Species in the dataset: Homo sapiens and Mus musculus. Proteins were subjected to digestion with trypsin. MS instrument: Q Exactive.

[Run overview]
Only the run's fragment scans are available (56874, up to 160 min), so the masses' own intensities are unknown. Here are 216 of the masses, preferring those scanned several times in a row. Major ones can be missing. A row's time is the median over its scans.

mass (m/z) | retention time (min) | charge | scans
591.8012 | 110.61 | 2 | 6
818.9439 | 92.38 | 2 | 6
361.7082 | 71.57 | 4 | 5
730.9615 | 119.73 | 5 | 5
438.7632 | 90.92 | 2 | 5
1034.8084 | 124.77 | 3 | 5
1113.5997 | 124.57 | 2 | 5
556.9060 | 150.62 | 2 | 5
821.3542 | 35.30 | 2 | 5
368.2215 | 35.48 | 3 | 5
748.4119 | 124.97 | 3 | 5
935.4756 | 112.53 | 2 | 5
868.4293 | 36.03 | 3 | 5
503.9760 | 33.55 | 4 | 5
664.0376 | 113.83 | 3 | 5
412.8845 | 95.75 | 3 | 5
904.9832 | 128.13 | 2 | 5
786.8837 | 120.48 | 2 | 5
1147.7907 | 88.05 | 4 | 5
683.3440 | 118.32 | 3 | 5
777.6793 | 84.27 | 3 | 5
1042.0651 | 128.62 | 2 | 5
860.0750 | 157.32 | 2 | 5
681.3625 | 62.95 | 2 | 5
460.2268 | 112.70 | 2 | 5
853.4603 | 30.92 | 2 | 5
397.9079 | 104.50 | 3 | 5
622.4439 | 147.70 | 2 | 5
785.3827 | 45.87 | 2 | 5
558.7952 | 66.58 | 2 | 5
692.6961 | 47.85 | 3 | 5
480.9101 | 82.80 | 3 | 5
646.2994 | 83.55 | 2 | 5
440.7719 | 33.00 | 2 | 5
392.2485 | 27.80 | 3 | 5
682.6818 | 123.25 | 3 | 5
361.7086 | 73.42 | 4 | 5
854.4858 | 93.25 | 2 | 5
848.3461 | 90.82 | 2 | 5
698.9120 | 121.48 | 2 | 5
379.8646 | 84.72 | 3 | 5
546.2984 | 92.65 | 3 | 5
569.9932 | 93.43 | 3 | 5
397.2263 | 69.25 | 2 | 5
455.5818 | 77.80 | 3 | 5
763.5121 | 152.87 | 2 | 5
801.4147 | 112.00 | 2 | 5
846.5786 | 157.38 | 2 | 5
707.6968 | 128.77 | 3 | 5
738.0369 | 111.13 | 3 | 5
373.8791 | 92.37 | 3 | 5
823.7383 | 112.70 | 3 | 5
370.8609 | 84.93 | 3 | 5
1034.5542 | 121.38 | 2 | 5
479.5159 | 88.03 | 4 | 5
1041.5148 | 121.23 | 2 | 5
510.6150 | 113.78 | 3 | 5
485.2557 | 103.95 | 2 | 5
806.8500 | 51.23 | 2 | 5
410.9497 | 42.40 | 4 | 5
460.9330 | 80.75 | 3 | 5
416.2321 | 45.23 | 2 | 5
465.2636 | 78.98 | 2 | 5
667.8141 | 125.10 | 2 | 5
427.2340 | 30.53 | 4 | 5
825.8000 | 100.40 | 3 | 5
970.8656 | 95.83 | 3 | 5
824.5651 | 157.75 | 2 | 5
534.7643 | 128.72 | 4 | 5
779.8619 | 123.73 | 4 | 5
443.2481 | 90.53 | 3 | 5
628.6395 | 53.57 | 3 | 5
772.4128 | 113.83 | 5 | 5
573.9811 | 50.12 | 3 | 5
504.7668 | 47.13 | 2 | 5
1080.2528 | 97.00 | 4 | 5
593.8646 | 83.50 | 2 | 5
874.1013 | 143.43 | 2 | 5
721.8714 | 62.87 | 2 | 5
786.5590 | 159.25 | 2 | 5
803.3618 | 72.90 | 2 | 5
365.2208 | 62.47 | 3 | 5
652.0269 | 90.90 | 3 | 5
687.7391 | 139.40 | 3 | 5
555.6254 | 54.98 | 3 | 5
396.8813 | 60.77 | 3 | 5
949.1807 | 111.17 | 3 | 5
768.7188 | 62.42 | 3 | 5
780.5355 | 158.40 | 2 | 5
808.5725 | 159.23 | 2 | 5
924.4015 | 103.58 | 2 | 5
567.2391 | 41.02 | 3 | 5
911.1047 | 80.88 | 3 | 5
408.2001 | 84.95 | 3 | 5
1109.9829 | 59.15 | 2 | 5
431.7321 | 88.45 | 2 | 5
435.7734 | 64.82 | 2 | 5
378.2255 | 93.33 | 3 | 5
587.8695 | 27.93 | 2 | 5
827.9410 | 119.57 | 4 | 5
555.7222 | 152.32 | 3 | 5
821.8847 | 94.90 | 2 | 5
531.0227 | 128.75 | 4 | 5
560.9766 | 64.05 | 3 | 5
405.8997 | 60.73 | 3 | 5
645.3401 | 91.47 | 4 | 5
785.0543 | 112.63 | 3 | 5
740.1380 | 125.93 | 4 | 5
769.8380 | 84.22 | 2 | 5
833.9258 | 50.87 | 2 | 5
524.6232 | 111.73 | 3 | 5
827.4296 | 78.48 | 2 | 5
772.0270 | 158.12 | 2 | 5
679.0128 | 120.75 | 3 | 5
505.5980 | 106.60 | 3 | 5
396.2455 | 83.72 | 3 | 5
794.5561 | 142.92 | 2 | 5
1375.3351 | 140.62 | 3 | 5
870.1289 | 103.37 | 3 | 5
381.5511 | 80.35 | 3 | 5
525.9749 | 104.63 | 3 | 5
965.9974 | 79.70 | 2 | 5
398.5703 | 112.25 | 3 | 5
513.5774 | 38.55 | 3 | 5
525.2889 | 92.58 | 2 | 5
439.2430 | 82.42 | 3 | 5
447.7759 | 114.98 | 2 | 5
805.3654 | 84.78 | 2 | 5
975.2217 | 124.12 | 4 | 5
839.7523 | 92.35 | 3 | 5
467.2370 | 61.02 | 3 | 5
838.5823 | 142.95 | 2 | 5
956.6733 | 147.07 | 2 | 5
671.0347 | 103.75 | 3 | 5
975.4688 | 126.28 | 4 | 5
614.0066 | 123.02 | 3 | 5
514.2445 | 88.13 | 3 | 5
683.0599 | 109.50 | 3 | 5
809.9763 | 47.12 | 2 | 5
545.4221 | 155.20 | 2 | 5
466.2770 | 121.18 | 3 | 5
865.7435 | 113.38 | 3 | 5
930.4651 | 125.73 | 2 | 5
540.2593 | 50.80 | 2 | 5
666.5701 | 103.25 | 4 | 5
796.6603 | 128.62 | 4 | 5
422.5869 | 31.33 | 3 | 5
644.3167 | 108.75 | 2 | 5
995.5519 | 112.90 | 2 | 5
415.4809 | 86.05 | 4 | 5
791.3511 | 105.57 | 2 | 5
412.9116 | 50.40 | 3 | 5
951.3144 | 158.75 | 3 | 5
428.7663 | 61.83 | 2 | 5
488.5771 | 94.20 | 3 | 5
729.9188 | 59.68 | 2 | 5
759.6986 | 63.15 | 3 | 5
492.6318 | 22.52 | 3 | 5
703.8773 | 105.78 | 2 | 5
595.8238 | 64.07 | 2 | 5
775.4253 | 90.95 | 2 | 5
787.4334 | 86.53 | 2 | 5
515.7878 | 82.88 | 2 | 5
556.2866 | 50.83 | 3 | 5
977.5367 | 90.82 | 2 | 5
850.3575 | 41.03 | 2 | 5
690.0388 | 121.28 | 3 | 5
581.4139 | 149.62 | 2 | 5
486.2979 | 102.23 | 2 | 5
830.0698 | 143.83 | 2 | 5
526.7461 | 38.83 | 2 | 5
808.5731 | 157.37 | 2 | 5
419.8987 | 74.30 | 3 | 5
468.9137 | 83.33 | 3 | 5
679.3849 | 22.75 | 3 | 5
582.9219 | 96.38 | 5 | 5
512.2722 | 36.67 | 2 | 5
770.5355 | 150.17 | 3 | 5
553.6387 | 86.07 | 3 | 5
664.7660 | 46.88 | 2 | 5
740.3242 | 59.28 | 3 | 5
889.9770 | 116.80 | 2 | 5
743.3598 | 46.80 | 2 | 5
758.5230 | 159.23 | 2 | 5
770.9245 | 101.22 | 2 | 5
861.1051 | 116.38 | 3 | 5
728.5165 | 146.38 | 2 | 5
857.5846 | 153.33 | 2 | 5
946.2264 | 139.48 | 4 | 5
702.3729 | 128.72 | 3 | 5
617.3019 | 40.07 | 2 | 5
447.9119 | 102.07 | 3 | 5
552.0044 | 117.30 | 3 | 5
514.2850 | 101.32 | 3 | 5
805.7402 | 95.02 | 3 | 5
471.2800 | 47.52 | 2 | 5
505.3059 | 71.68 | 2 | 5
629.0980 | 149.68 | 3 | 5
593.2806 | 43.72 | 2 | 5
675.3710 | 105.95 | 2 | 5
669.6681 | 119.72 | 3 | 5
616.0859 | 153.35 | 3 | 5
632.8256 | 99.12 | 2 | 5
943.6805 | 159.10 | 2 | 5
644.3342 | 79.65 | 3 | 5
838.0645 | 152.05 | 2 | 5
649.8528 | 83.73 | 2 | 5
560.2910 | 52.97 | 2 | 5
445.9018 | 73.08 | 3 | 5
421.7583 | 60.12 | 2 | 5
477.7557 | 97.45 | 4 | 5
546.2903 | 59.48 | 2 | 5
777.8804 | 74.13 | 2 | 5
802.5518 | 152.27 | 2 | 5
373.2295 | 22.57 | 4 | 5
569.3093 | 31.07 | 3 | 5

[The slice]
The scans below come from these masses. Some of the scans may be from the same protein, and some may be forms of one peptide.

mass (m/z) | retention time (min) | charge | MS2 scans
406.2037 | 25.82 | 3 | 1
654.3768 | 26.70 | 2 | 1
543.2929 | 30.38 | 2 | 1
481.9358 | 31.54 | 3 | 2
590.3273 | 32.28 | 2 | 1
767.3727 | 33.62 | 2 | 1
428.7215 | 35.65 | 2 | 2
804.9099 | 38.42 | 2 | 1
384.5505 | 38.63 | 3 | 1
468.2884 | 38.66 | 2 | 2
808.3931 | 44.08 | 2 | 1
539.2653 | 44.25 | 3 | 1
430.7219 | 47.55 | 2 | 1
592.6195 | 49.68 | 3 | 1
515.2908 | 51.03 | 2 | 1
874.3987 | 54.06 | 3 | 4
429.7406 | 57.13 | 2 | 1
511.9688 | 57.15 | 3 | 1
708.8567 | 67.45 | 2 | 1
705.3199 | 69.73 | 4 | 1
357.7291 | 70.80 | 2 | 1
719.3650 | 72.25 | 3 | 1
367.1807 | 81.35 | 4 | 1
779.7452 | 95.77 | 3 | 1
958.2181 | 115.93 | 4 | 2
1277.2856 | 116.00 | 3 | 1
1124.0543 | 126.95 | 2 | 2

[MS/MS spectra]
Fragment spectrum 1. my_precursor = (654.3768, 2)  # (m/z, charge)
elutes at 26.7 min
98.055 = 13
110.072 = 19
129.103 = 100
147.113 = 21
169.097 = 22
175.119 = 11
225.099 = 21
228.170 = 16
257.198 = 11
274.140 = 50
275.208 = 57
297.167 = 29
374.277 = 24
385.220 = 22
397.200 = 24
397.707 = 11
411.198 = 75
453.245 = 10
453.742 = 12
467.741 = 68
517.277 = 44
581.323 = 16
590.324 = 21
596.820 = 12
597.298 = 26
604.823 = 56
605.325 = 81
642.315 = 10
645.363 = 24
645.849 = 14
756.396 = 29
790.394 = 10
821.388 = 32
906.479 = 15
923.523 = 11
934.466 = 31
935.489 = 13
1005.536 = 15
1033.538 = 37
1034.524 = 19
Labelled peaks: H immonium (110.072), y1-H2O+ (129.103), y1+ (147.113), SH internal (225.099), VK internal (228.170), y2-H2O+ (257.198), y2+ (275.208), y3+ (374.277), b3+ (385.220), b7++ (411.198), b8++ (467.741), b9++ (517.277), b10++ (581.323), b5+ (597.298), precursor-H2O++ (645.363), b7+ (821.388), a8+ (906.479), y8+ (923.523), b8+ (934.466), b9+ (1033.538)
Rank 1: LRDPDSHIVKK (confidence 0.99)

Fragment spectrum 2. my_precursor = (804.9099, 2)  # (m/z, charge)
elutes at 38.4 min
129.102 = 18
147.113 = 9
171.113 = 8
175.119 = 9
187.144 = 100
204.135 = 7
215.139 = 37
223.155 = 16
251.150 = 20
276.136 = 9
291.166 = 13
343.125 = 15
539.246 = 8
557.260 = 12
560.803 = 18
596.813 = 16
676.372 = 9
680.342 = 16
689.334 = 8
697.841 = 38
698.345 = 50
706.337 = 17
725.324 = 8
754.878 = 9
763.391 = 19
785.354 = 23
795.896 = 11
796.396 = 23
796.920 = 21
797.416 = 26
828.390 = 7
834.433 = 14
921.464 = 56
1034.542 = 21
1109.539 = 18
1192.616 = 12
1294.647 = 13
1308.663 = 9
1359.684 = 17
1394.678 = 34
Labelled peaks: y1-H2O+ (129.102), y1+ (147.113), a2+ (187.144), y2+ (204.135), b2+ (215.139), y3+ (291.166), b6-H2O+ (557.260), y12++ (596.813), y14-NH3++ (689.334), y14++ (697.841), y14++ isotope (698.345), y7+ (763.391), precursor-H2O++ (795.896), precursor-NH3++ (796.396), y8+ (834.433), y9+ (921.464), y10+ (1034.542), y12+ (1192.616), y14+ (1394.678)
Rank 1: TISDGTISASKQESGK (confidence 0.99)

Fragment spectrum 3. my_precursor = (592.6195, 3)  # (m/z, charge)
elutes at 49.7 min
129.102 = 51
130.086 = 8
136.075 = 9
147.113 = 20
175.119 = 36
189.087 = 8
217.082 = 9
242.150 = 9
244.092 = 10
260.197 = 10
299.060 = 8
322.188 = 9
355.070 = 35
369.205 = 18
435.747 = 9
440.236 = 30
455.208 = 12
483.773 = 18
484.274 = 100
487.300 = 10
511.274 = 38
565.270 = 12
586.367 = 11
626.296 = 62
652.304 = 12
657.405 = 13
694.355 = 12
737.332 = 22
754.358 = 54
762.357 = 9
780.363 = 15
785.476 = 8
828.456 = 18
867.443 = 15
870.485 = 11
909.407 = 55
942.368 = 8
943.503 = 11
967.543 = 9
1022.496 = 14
Labelled peaks: y1+ (175.119), LQ internal (242.150), DQ internal (244.092), b3+ (322.188), y4+ (440.236), b8++ (455.208), y5+ (511.274), b5+ (565.270), y6+ (626.296), b6+ (652.304), y7-NH3+ (737.332), y7+ (754.358), b7-H2O+ (762.357), b7+ (780.363), y8+ (867.443), b8+ (909.407), b9+ (1022.496)
Rank 1: ALHDQSQELQDAAGHR (confidence 0.99)

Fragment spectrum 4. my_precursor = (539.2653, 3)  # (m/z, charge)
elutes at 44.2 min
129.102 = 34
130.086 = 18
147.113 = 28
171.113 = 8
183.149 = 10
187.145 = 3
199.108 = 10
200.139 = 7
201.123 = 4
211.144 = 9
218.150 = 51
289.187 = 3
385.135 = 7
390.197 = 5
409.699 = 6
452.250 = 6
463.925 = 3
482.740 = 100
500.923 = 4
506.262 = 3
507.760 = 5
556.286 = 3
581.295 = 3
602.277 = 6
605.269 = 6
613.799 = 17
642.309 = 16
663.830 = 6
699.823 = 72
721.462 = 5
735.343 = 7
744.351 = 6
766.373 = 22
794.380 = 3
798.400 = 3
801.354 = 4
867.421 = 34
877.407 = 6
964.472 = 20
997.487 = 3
Labelled peaks: y1-H2O+ (129.102), y1-NH3+ (130.086), y1+ (147.113), y2-H2O+ (200.139), y2-NH3+ (201.123), y2+ (218.150), PDGD internal (385.135), y4+ (390.197), b7++ (409.699), y14+++ (500.923), y10++ (506.262), b9++ (507.760), b10++ (556.286), y6+ (602.277), b5+ (605.269), b11++ (613.799), b12++ (642.309), b13++ (699.823), b14++ (735.343), y8+ (798.400), b9-NH3+ (997.487)
Rank 1: DGRFEGRPVPDGDAK (confidence 0.99)
Looks chimeric with: IPTGQEYAAK/2 at m/z 539.28, with b2+ (211.144), y3+ (289.187), y4+ (452.250), y5+ (581.295), y7+ (766.373), y8+ (867.421), y9+ (964.472)

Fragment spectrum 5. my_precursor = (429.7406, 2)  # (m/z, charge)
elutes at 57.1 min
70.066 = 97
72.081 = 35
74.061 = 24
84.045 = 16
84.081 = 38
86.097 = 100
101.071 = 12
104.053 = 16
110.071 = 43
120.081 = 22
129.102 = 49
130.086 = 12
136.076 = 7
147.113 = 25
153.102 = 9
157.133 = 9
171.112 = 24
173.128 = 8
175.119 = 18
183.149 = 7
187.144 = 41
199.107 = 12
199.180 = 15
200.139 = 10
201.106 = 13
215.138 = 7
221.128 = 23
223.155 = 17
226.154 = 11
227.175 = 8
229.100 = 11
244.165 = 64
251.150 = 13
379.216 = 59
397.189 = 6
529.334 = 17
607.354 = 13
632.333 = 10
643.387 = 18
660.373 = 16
Labelled peaks: P immonium (70.066), V immonium (72.081), a1+ (74.061), K-NH3 immonium (84.081), M immonium (104.053), y1-H2O+ (129.102), y1-NH3+ (130.086), y1+ (147.113), a2+ (171.112), b2+ (199.107), PM-CO internal (201.106), y2-H2O+ (226.154), PM internal (229.100), y2+ (244.165), y7++ (379.216), y5+ (529.334), y6+ (660.373)
Rank 1: TPMVSVPK (confidence 0.99)

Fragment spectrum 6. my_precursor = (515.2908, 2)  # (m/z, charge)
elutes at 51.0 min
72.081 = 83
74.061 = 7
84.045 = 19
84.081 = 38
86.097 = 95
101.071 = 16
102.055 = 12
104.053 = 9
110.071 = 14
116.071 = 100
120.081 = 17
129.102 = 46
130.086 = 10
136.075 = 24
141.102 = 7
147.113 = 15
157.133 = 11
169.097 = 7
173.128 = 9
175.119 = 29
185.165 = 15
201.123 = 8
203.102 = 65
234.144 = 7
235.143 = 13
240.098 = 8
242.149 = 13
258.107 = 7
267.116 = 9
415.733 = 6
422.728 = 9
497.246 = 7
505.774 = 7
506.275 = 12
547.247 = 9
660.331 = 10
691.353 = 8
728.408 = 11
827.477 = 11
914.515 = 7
Labelled peaks: V immonium (72.081), K-NH3 immonium (84.081), L/I immonium (86.097), H immonium (110.071), y1+ (116.071), Y immonium (136.075), LS-CO internal (173.128), LS internal (201.123), y2+ (203.102), b6+ (728.408), b7+ (827.477), b8+ (914.515)
Rank 1: KHLSYVVSP (confidence 0.90)

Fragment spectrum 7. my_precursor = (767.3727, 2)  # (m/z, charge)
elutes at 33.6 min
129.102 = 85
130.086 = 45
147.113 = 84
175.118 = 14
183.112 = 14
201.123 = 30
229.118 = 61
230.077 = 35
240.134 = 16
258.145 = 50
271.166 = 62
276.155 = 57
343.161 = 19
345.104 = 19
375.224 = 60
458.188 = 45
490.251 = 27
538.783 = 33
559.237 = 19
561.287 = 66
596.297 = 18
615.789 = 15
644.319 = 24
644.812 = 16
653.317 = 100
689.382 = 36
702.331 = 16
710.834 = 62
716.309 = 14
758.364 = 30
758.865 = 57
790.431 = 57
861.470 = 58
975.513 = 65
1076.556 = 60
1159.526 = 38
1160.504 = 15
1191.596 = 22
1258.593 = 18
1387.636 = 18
Labelled peaks: y1-H2O+ (129.102), y1-NH3+ (130.086), y1+ (147.113), a2+ (201.123), b2+ (229.118), DN internal (230.077), y2-H2O+ (258.145), y2+ (276.155), b3+ (343.161), DND internal (345.104), y3+ (375.224), b4+ (458.188), y4+ (490.251), y10++ (538.783), b5+ (559.237), y5+ (561.287), y11++ (596.297), y12-H2O++ (644.319), y12++ (653.317), y6+ (689.382), y13++ (710.834), precursor-H2O++ (758.364), precursor-NH3++ (758.865), y7+ (790.431), y8+ (861.470), y9+ (975.513), y10+ (1076.556), b11+ (1159.526), y11+ (1191.596), b12+ (1258.593), b13+ (1387.636)
Rank 1: LDNDTNATKADVEK (confidence 0.99)

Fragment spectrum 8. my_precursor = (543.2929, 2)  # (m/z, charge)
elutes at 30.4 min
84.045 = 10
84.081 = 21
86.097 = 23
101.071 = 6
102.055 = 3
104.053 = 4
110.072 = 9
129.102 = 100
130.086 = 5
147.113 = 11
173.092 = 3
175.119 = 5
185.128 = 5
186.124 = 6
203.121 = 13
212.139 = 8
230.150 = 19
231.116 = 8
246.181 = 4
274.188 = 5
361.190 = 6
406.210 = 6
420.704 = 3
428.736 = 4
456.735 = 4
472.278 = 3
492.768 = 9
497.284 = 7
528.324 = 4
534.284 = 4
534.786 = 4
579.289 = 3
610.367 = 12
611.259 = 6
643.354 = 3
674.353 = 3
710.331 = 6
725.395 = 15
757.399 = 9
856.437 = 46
Labelled peaks: K-NH3 immonium (84.081), L/I immonium (86.097), M immonium (104.053), H immonium (110.072), y1-H2O+ (129.102), y1-NH3+ (130.086), y1+ (147.113), b2-H2O+ (212.139), b2+ (230.150), y2+ (246.181), b3+ (361.190), b8++ (420.704), y9++ (492.768), y5+ (497.284), precursor-H2O++ (534.284), precursor-H2O++ isotope (534.786), y6+ (610.367), y7+ (725.395), y8+ (856.437)
Rank 1: TKMDLGGHVK (confidence 0.99)

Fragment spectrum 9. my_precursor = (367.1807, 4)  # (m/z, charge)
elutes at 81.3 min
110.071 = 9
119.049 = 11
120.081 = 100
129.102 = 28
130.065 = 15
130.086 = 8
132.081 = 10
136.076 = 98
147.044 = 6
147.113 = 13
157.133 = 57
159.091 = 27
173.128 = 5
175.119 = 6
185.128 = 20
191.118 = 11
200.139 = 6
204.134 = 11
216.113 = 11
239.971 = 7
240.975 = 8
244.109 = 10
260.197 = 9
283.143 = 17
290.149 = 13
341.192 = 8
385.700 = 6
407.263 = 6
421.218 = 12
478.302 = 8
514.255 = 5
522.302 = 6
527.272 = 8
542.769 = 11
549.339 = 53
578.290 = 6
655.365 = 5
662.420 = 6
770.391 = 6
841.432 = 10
Labelled peaks: H immonium (110.071), F immonium (120.081), y1-H2O+ (129.102), y1-NH3+ (130.086), Y immonium (136.076), y1+ (147.113), W immonium (159.091), y2+ (204.134), GW-CO internal (216.113), GW internal (244.109), a2+ (283.143), y3+ (341.192), y6++ (385.700), y7++ (421.218), y8++ (514.255), y4+ (527.272), y9++ (542.769), y10++ (578.290), y5+ (655.365), y6+ (770.391), y7+ (841.432)
Rank 1: YFAGWADKWHGK (confidence 0.99)

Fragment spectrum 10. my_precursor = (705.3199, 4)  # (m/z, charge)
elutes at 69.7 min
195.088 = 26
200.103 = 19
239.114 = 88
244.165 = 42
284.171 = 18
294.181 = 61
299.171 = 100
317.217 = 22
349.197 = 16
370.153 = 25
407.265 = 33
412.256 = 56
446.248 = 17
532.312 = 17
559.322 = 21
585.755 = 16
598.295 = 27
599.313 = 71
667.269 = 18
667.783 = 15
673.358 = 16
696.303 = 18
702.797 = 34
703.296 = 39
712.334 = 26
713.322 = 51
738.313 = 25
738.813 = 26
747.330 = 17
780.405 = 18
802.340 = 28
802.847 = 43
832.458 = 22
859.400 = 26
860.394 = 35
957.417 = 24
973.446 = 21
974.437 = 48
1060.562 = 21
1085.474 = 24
Labelled peaks: y5+++ (200.103), b2+ (239.114), y2+ (284.171), b3+ (370.153), b10++ (585.755), y5+ (598.295), b11++ (667.269), y6-NH3+ (696.303), b12++ (702.797), b12++ isotope (703.296), y6+ (713.322), b13++ (738.313), b13++ isotope (738.813), b14++ (802.340), b14++ isotope (802.847), y7+ (860.394), y8-NH3+ (957.417), y8+ (974.437), y9-NH3+ (1085.474)
Rank 1: THMADENKNEYAAQLQNFN[+0.9840]GEQHK (confidence 0.90); alternatively THMADENKNEYAAQLQN[+0.9840]FNGEQHK (confidence 0.05)

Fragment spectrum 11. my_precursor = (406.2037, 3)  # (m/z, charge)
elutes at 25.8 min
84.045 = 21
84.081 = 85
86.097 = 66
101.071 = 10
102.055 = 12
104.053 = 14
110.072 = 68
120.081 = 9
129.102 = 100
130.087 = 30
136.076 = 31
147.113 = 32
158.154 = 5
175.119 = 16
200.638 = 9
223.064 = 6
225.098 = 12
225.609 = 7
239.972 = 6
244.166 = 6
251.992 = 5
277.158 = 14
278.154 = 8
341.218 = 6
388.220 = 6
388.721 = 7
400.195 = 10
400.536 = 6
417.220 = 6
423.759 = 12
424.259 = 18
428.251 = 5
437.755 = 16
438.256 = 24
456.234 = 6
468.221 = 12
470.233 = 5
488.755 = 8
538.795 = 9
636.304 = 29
Labelled peaks: E-H2O immonium (84.045), K-NH3 immonium (84.081), L/I immonium (86.097), E immonium (102.055), M immonium (104.053), H immonium (110.072), y1-H2O+ (129.102), y1-NH3+ (130.087), y1+ (147.113), b2+ (225.098), b4-H2O++ (225.609), y2+ (278.154), KIGE internal (428.251), b4+ (468.221), b9++ (470.233), y6+ (636.304)
Rank 1: HSDKIGETAMK (confidence 0.99)

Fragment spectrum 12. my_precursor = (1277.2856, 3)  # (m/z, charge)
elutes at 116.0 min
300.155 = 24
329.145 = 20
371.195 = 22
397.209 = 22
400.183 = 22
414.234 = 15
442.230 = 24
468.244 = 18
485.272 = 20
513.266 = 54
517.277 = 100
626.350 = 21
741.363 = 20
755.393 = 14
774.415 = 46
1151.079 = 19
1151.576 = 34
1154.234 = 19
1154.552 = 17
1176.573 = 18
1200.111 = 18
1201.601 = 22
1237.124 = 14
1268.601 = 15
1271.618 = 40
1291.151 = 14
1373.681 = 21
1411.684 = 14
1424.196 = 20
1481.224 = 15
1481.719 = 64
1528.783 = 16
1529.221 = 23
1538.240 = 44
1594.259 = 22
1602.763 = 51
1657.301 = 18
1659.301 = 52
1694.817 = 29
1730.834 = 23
Labelled peaks: b3+ (300.155), GEAA internal (329.145), b4+ (371.195), LPDA internal (397.209), a5+ (414.234), b5+ (442.230), a6+ (485.272), b6+ (513.266), y4+ (517.277), b7+ (626.350), y14++ (741.363), b8+ (755.393), y7+ (774.415), y22++ (1151.079), y22++ isotope (1151.576), y11+ (1176.573), y23++ (1201.601), y24++ (1237.124), precursor-NH3+++ (1271.618), y27++ (1373.681), y28++ (1424.196), y29++ (1481.224), y14+ (1481.719), y30-H2O++ (1529.221), y30++ (1538.240), y31-NH3++ (1594.259), y31++ (1602.763), b34++ (1657.301), y32++ (1659.301), y33++ (1694.817)
Rank 1: LGEAAALENNTGSEATGPSRPLPDAPHGVMDSGLPWSK (confidence 0.90)

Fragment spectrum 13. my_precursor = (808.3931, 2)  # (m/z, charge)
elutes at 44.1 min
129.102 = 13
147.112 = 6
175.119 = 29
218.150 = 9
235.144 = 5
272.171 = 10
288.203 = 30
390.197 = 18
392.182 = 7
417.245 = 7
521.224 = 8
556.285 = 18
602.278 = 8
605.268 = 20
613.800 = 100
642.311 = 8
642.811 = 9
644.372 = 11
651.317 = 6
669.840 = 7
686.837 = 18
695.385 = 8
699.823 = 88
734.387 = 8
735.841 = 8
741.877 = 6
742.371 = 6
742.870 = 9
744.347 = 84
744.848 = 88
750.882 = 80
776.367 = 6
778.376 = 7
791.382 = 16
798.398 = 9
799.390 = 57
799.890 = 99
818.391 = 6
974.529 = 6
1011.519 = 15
The same neutral mass as scan 4, at another charge and at about the same time. Shared peaks include scan 4's b11++, b12++, b13++, y1+, y2+, y4+, y6+ and y8+.
Labelled peaks: y1-H2O+ (129.102), y1+ (147.112), y2+ (218.150), y4+ (390.197), b10++ (556.285), y6+ (602.278), b5+ (605.268), b11++ (613.800), b12++ (642.311), b12++ isotope (642.811), b13++ (699.823), y14-H2O++ (741.877), y14-NH3++ (742.371), y14-NH3++ isotope (742.870), y14++ (750.882), y8+ (798.398), precursor-H2O++ (799.390), precursor-H2O++ isotope (799.890), b7+ (818.391), y10+ (1011.519)
Rank 1: DGRFEGRPVPDGDAK (confidence 0.99)

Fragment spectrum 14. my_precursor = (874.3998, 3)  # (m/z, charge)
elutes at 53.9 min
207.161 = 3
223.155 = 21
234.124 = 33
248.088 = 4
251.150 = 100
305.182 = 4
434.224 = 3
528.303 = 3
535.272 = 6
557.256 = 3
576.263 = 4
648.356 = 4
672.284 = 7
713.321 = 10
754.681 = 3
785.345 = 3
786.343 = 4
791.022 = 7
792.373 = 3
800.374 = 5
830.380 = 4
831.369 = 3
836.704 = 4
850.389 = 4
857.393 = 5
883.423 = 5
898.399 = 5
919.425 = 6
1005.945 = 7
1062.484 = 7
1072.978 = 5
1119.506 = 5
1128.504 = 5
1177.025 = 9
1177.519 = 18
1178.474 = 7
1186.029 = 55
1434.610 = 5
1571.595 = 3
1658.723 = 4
Labelled peaks: a2+ (223.155), y2+ (248.088), b2+ (251.150), PESKD internal (557.256), y6+ (576.263), PESKDD internal (672.284), y7+ (713.321), y15++ (786.343), y22+++ (791.022), y23+++ (836.704), y16++ (850.389), y9+ (883.423), y20++ (1072.978), y21-H2O++ (1128.504), y22-H2O++ (1177.025), y22-NH3++ (1177.519), y22++ (1186.029), y14+ (1434.610)
Rank 1: LHPESKDDKHGSYEDAVHSGALND (confidence 0.90)

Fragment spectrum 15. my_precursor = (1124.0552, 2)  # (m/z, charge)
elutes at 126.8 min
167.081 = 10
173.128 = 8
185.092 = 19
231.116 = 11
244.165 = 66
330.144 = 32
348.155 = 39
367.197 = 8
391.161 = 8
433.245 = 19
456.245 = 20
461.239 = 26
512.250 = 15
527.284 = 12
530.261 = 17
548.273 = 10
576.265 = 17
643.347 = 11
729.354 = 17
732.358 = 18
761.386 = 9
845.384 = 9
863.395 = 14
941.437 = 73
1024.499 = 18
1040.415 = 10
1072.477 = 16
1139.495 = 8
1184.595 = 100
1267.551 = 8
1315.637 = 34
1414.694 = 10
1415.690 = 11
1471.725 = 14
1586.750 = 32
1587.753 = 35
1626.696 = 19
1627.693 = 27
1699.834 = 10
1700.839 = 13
Labelled peaks: PS-H2O internal (167.081), a2+ (173.128), PS internal (185.092), VM internal (231.116), y2+ (244.165), PSY-H2O internal (330.144), PSY internal (348.155), b4-H2O+ (367.197), y4+ (456.245), LPSY internal (461.239), y5+ (527.284), b5-H2O+ (530.261), b5+ (548.273), PSYLN[+0.9840] internal (576.265), b6-H2O+ (643.347), y7+ (761.386), y11+ (1184.595), y12+ (1315.637), y13+ (1414.694), y13+ isotope (1415.690), y14+ (1471.725), y15+ (1586.750), y15+ isotope (1587.753), y16+ (1699.834), y16+ isotope (1700.839)
Rank 1: SLPSYLN[+0.9840]GVMPPTQSFAPDPK (confidence 0.98)

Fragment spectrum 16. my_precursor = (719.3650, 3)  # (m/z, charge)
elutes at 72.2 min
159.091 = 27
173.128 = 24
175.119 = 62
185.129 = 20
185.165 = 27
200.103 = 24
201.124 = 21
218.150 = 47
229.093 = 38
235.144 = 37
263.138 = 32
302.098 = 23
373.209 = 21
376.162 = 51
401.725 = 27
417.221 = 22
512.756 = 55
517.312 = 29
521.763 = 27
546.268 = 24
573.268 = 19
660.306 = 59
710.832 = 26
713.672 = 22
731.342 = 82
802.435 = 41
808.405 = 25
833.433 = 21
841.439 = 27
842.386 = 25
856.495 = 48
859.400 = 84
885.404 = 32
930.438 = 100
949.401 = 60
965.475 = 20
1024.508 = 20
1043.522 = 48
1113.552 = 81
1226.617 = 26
Labelled peaks: y1+ (175.119), AL internal (185.129), AQ internal (200.103), y3+ (417.221), b9-H2O++ (512.756), b9++ (521.763), y4+ (546.268), y5+ (660.306), y6+ (731.342), b7+ (841.439), y7+ (859.400), y8+ (930.438), b9-H2O+ (1024.508), y9+ (1043.522), b10+ (1113.552)
Rank 1: LRELEAENSALAQANENQR (confidence 0.99)

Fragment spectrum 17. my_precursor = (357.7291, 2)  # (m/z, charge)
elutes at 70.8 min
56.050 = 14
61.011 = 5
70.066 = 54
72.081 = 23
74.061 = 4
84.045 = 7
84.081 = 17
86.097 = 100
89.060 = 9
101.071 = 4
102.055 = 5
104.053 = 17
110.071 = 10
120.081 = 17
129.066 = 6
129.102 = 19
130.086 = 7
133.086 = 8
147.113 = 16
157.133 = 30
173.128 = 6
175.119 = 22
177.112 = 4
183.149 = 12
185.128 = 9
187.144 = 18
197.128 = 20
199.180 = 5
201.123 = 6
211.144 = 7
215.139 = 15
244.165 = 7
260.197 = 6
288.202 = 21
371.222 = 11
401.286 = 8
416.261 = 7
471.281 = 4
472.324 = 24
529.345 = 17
Labelled peaks: P immonium (70.066), T immonium (74.061), K-NH3 immonium (84.081), L/I immonium (86.097), y1-H2O+ (129.102), y1-NH3+ (130.086), y1+ (147.113), y2+ (260.197)
Rank 1: KGPTALK (confidence 0.40)

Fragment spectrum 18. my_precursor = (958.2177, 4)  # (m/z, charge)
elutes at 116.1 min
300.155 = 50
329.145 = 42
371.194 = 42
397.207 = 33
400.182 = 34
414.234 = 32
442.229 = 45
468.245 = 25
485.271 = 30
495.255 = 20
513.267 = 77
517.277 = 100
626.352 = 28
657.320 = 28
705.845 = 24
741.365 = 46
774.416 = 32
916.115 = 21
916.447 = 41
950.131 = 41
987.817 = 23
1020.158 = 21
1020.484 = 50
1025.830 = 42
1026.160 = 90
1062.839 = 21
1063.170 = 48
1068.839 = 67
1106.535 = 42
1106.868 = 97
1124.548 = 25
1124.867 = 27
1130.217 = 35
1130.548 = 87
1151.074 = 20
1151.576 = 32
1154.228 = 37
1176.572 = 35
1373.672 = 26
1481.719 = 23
Same neutral mass as scan 12, at another charge and at about the same time. Recurring here: that scan's b7+, y4+, y7+, y11+, y14+, y14++, y22++ and y27++.
Labelled peaks: b3+ (300.155), GEAA internal (329.145), b4+ (371.194), LPDA internal (397.207), a5+ (414.234), b5+ (442.229), a6+ (485.271), b6-H2O+ (495.255), b6+ (513.267), y4+ (517.277), b7+ (626.352), y12++ (657.320), y13++ (705.845), y14++ (741.365), y7+ (774.416), y27+++ (916.115), y27+++ isotope (916.447), y29+++ (987.817), y9+ (1020.484), y30+++ (1025.830), y30+++ isotope (1026.160), y31+++ (1068.839), y32+++ (1106.535), y32+++ isotope (1106.868), y33+++ (1130.217), y33+++ isotope (1130.548), y22++ (1151.074), y22++ isotope (1151.576), y11+ (1176.572), y27++ (1373.672), y14+ (1481.719)
Rank 1: LGEAAALENNTGSEATGPSRPLPDAPHGVMDSGLPWSK (confidence 0.90)

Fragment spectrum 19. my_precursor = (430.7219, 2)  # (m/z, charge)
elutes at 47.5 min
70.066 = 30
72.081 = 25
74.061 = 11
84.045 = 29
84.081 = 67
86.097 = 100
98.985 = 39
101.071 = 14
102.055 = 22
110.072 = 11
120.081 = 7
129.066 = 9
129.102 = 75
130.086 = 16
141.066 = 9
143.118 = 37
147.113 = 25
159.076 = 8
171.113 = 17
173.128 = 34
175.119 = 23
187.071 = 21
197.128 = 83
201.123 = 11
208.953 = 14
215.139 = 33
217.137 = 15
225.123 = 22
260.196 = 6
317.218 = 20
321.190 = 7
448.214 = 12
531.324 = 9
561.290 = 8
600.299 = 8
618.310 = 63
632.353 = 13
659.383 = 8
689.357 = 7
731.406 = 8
Labelled peaks: E-H2O immonium (84.045), K-NH3 immonium (84.081), L/I immonium (86.097), a1+ (102.055), y1-H2O+ (129.102), y1-NH3+ (130.086), y1+ (147.113), a2+ (215.139), b2-H2O+ (225.123), y2+ (260.196), y3+ (317.218), y5+ (561.290), y6-H2O+ (600.299), y6+ (618.310)
Rank 1: ELGEDGLK (confidence 0.99)

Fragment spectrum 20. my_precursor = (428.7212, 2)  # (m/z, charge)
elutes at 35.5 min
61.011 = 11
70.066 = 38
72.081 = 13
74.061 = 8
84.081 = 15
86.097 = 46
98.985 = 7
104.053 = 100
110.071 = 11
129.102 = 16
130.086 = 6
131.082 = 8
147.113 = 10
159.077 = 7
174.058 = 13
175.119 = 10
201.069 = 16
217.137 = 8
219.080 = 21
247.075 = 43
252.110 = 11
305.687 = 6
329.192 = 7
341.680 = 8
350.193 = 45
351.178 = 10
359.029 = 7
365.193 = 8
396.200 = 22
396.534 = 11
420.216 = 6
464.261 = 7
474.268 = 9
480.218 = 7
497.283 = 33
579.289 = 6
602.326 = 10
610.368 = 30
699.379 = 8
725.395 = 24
Against scan 8, the neutral mass is about 229.14 Da lighter. Shared peaks include scan 8's y1+, y5+, y6+ and y7+.
Labelled peaks: V immonium (72.081), K-NH3 immonium (84.081), L/I immonium (86.097), M immonium (104.053), H immonium (110.071), y1-H2O+ (129.102), y1-NH3+ (130.086), y1+ (147.113), a2+ (219.080), b2+ (247.075), GGH internal (252.110), y6++ (305.687), GGHV internal (351.178), LGGH internal (365.193), y5+ (497.283), y6+ (610.368), y7+ (725.395)
Rank 1: MDLGGHVK (confidence 0.99)

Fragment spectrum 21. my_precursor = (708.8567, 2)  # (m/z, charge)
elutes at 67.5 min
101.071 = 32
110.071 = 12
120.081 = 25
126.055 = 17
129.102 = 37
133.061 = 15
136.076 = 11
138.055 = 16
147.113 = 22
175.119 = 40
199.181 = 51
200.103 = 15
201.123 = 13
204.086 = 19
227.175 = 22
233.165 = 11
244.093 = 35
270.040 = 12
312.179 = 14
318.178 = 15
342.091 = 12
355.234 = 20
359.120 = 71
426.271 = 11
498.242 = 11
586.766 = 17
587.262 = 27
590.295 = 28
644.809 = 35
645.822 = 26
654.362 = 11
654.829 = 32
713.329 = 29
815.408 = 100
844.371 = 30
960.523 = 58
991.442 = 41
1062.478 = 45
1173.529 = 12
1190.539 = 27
Labelled peaks: Q immonium (101.071), H immonium (110.071), F immonium (120.081), y1+ (175.119), a2+ (199.181), QA internal (200.103), b2+ (227.175), y2+ (312.179), b3+ (355.234), b4+ (426.271), y4+ (498.242), y10-H2O++ (586.766), y10-NH3++ (587.262), y6+ (713.329), y7+ (844.371), y8+ (991.442), y9+ (1062.478), y10+ (1190.539)
Rank 1: IIQAFMSQGEHR (confidence 0.99)

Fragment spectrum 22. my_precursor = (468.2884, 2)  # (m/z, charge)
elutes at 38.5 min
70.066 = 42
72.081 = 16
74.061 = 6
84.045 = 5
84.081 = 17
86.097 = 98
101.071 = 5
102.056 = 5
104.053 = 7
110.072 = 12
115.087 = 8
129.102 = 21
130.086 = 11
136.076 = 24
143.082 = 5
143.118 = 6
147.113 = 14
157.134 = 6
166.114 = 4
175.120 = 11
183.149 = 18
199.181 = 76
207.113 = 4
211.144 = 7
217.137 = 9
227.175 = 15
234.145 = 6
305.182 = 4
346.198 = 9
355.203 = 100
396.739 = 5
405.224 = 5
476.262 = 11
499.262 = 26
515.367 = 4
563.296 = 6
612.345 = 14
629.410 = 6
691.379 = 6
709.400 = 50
Labelled peaks: P immonium (70.066), K-NH3 immonium (84.081), L/I immonium (86.097), H immonium (110.072), y1-H2O+ (129.102), y1-NH3+ (130.086), y1+ (147.113), IP-CO internal (183.149), a2+ (199.181), IP internal (211.144), b2+ (227.175), y2+ (234.145), y3+ (305.182), y7-H2O++ (346.198), y7++ (355.203), PLGH internal (405.224), PLGHA internal (476.262), y5+ (499.262), PLGHAS internal (563.296), y6+ (612.345), y7+ (709.400)
Rank 1: LIPLGHASK (confidence 0.99)

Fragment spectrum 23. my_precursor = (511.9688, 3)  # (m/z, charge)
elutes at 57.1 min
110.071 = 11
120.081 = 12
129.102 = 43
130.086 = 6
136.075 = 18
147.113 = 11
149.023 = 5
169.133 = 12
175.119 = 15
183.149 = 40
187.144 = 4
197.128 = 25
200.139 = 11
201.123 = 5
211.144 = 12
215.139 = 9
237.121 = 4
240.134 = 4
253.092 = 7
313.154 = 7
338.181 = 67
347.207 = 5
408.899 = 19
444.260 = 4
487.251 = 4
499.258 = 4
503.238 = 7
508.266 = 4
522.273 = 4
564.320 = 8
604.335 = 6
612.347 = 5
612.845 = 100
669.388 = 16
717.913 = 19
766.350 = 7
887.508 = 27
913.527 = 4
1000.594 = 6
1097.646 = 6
Labelled peaks: Y immonium (136.075), a2+ (169.133), y1+ (175.119), PI-CO internal (183.149), b2+ (197.128), PI internal (211.144), y2+ (338.181), y10+++ (408.899), y9++ (564.320), y10-NH3++ (604.335), y10++ (612.845), y11++ (669.388), y12++ (717.913)
Rank 1: VPIPPRPVKPDYR (confidence 0.99)

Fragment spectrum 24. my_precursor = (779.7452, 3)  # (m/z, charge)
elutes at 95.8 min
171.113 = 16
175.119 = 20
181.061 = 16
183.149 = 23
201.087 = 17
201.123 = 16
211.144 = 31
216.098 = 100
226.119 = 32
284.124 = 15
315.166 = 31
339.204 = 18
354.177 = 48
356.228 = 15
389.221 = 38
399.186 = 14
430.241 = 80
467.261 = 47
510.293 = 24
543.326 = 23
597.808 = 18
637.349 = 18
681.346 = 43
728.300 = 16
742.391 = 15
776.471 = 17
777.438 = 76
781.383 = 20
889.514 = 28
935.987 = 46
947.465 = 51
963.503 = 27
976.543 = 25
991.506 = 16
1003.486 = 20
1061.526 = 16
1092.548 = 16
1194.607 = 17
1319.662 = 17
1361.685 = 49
Labelled peaks: VA internal (171.113), y1+ (175.119), a2+ (183.149), AE internal (201.087), b2+ (211.144), PQ internal (226.119), GEP internal (284.124), b3+ (339.204), PQQ internal (354.177), y7++ (389.221), AEPT internal (399.186), y4+ (430.241), b4+ (467.261), PLVAE internal (510.293), y5+ (543.326), y13++ (681.346), b7+ (776.471), y7+ (777.438), y15++ (781.383), y18++ (935.987), y9+ (963.503), b9+ (976.543), y19-NH3++ (991.506), y10+ (1092.548), y13+ (1361.685)
Rank 1: LPQQPLVAEPTAEGEPHLPTGR (confidence 0.99)

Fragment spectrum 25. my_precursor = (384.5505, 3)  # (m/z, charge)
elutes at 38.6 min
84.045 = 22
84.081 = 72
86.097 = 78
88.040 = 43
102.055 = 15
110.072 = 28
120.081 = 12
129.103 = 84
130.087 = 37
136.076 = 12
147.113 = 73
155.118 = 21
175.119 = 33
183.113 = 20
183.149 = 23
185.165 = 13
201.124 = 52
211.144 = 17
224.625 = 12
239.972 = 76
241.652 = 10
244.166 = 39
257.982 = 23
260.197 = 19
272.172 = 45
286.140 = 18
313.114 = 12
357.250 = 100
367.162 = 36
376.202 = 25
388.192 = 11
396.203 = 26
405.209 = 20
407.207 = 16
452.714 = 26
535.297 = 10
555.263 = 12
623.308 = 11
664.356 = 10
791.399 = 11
Labelled peaks: K-NH3 immonium (84.081), H immonium (110.072), y1-H2O+ (129.103), y1-NH3+ (130.087), y1+ (147.113), y2+ (244.166), b7-H2O++ (396.203), b7++ (405.209), b5+ (623.308), b7-H2O+ (791.399)
Rank 1: HRTPMVSVPK (confidence 0.90)

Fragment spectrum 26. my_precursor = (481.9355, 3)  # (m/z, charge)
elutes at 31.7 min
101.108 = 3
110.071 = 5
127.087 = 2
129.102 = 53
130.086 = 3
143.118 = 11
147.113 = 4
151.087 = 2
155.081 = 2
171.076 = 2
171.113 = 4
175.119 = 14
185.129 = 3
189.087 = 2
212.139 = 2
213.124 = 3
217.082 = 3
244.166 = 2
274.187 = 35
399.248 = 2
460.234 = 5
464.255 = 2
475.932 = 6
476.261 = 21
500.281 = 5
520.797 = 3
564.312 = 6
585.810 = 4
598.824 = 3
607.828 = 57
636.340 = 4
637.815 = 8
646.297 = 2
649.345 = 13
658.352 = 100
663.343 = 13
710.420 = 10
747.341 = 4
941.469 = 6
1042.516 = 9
Labelled peaks: a1+ (101.108), TS-H2O internal (171.076), y1+ (175.119), TS internal (189.087), b2-H2O+ (212.139), b2-NH3+ (213.124), y2+ (274.187), precursor-H2O+++ (475.932), precursor-NH3+++ (476.261), y4+ (500.281), y9++ (520.797), y10++ (564.312), b11++ (585.810), y11-H2O++ (598.824), y11++ (607.828), y12-H2O++ (649.345), y12++ (658.352), y6+ (710.420)
Rank 1: KTSSSSRPLPEVR (confidence 0.99)

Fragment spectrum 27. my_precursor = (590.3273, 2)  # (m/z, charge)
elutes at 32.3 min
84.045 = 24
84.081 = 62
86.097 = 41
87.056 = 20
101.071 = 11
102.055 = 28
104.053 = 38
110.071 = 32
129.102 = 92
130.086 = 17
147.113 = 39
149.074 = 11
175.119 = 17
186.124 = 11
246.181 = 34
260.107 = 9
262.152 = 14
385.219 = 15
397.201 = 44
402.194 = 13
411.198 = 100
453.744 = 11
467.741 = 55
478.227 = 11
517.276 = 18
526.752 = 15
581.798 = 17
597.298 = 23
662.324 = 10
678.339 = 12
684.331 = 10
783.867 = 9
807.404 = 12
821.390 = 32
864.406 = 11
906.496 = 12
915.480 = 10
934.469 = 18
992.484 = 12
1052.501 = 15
Against scan 1, the neutral mass is about 128.10 Da lighter. Shared peaks include scan 1's b3+, b5+, b7+, b7++, b8+, b8++, b9++ and y1+. Moved by the same mass: scan 1's y3+ to 246.181 (y2+ here).
Labelled peaks: K-NH3 immonium (84.081), L/I immonium (86.097), H immonium (110.071), y1-H2O+ (129.102), y1-NH3+ (130.086), y1+ (147.113), y2+ (246.181), b3+ (385.219), b7-H2O++ (402.194), b7++ (411.198), b8++ (467.741), b9++ (517.276), b5+ (597.298), b6+ (684.331), b7+ (821.390), b8+ (934.469)
Rank 1: LRDPDSHIVK (confidence 0.99)

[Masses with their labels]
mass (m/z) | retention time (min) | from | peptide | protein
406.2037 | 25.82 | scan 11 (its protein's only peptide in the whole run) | HSDKIGETAMK | EXOC6 (or a close relative) (rests on one peptide)
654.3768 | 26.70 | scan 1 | LRDPDSHIVKK | KIFBP
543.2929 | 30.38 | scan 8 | TKMDLGGHVK | ERRFI1
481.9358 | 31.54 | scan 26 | KTSSSSRPLPEVR | SH3PXD2B
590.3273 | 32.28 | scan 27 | LRDPDSHIVK | KIFBP
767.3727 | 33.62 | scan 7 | LDNDTNATKADVEK | FNBP1L
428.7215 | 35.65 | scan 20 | MDLGGHVK | ERRFI1
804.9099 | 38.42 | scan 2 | TISDGTISASKQESGK | FNBP1L
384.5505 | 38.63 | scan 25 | HRTPMVSVPK | OSBPL8
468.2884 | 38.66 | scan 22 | LIPLGHASK | ERRFI1
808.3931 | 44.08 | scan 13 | DGRFEGRPVPDGDAK | SH3PXD2B
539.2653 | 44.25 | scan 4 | DGRFEGRPVPDGDAK | SH3PXD2B
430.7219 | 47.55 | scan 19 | ELGEDGLK | ALDH1B1
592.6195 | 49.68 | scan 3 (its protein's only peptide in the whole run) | ALHDQSQELQDAAGHR | HAUS5 (rests on one peptide)
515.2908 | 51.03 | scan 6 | KHLSYVVSP | ERRFI1
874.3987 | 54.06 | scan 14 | LHPESKDDKHGSYEDAVHSGALND | TCP1
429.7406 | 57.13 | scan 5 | TPMVSVPK | OSBPL8
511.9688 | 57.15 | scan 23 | VPIPPRPVKPDYR | ERRFI1
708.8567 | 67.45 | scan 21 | IIQAFMSQGEHR | AHCTF1
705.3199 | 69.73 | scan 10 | THMADENKNEYAAQLQNFN[+0.9840]GEQHK (site uncertain) | FNBP1L
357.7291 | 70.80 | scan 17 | KGPTALK (only a guess) | NACA, if the peptide is right
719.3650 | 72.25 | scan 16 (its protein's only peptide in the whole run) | LRELEAENSALAQANENQR | NCKAP5L (rests on one peptide)
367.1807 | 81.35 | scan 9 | YFAGWADKWHGK | ALDH1B1
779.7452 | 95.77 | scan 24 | LPQQPLVAEPTAEGEPHLPTGR | TMCO4
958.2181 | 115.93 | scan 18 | LGEAAALENNTGSEATGPSRPLPDAPHGVMDSGLPWSK | SH3PXD2B
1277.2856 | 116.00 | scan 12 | LGEAAALENNTGSEATGPSRPLPDAPHGVMDSGLPWSK | SH3PXD2B
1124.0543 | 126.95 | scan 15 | SLPSYLN[+0.9840]GVMPPTQSFAPDPK | ERRFI1

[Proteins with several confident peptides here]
- Scans 1 and 27: 2 peptides of KIF-binding protein (KIFBP, Q96EK5). These scans cover residues 495-505 of its 621 residues.
- Scans 2, 7 and 10: 3 peptides of Formin-binding protein 1-like (FNBP1L, Q5T0N5). These scans cover residues 157-170, 179-202 and 293-308 of its 605 residues.
- Scans 4, 12, 13, 18 and 26: 3 peptides of SH3 and PX domain-containing protein 2B (SH3PXD2B, A1X283). These scans cover residues 322-336, 449-486 and 767-779 of its 911 residues.
- Scans 5 and 25: 2 peptides of Oxysterol-binding protein-related protein 8 (OSBPL8, Q9BZF1). These scans cover residues 772-781 of its 889 residues.
- Scans 6, 8, 15, 20, 22 and 23: 6 peptides of ERBB receptor feedback inhibitor 1 (ERRFI1, Q9UJM3). These scans cover residues 64-72, 287-299, 337-357, 443-452 and 454-462 of its 462 residues.
- Scans 9 and 19: 2 peptides of Aldehyde dehydrogenase X, mitochondrial (ALDH1B1, P30837). These scans cover residues 148-159 and 493-500 of its 517 residues.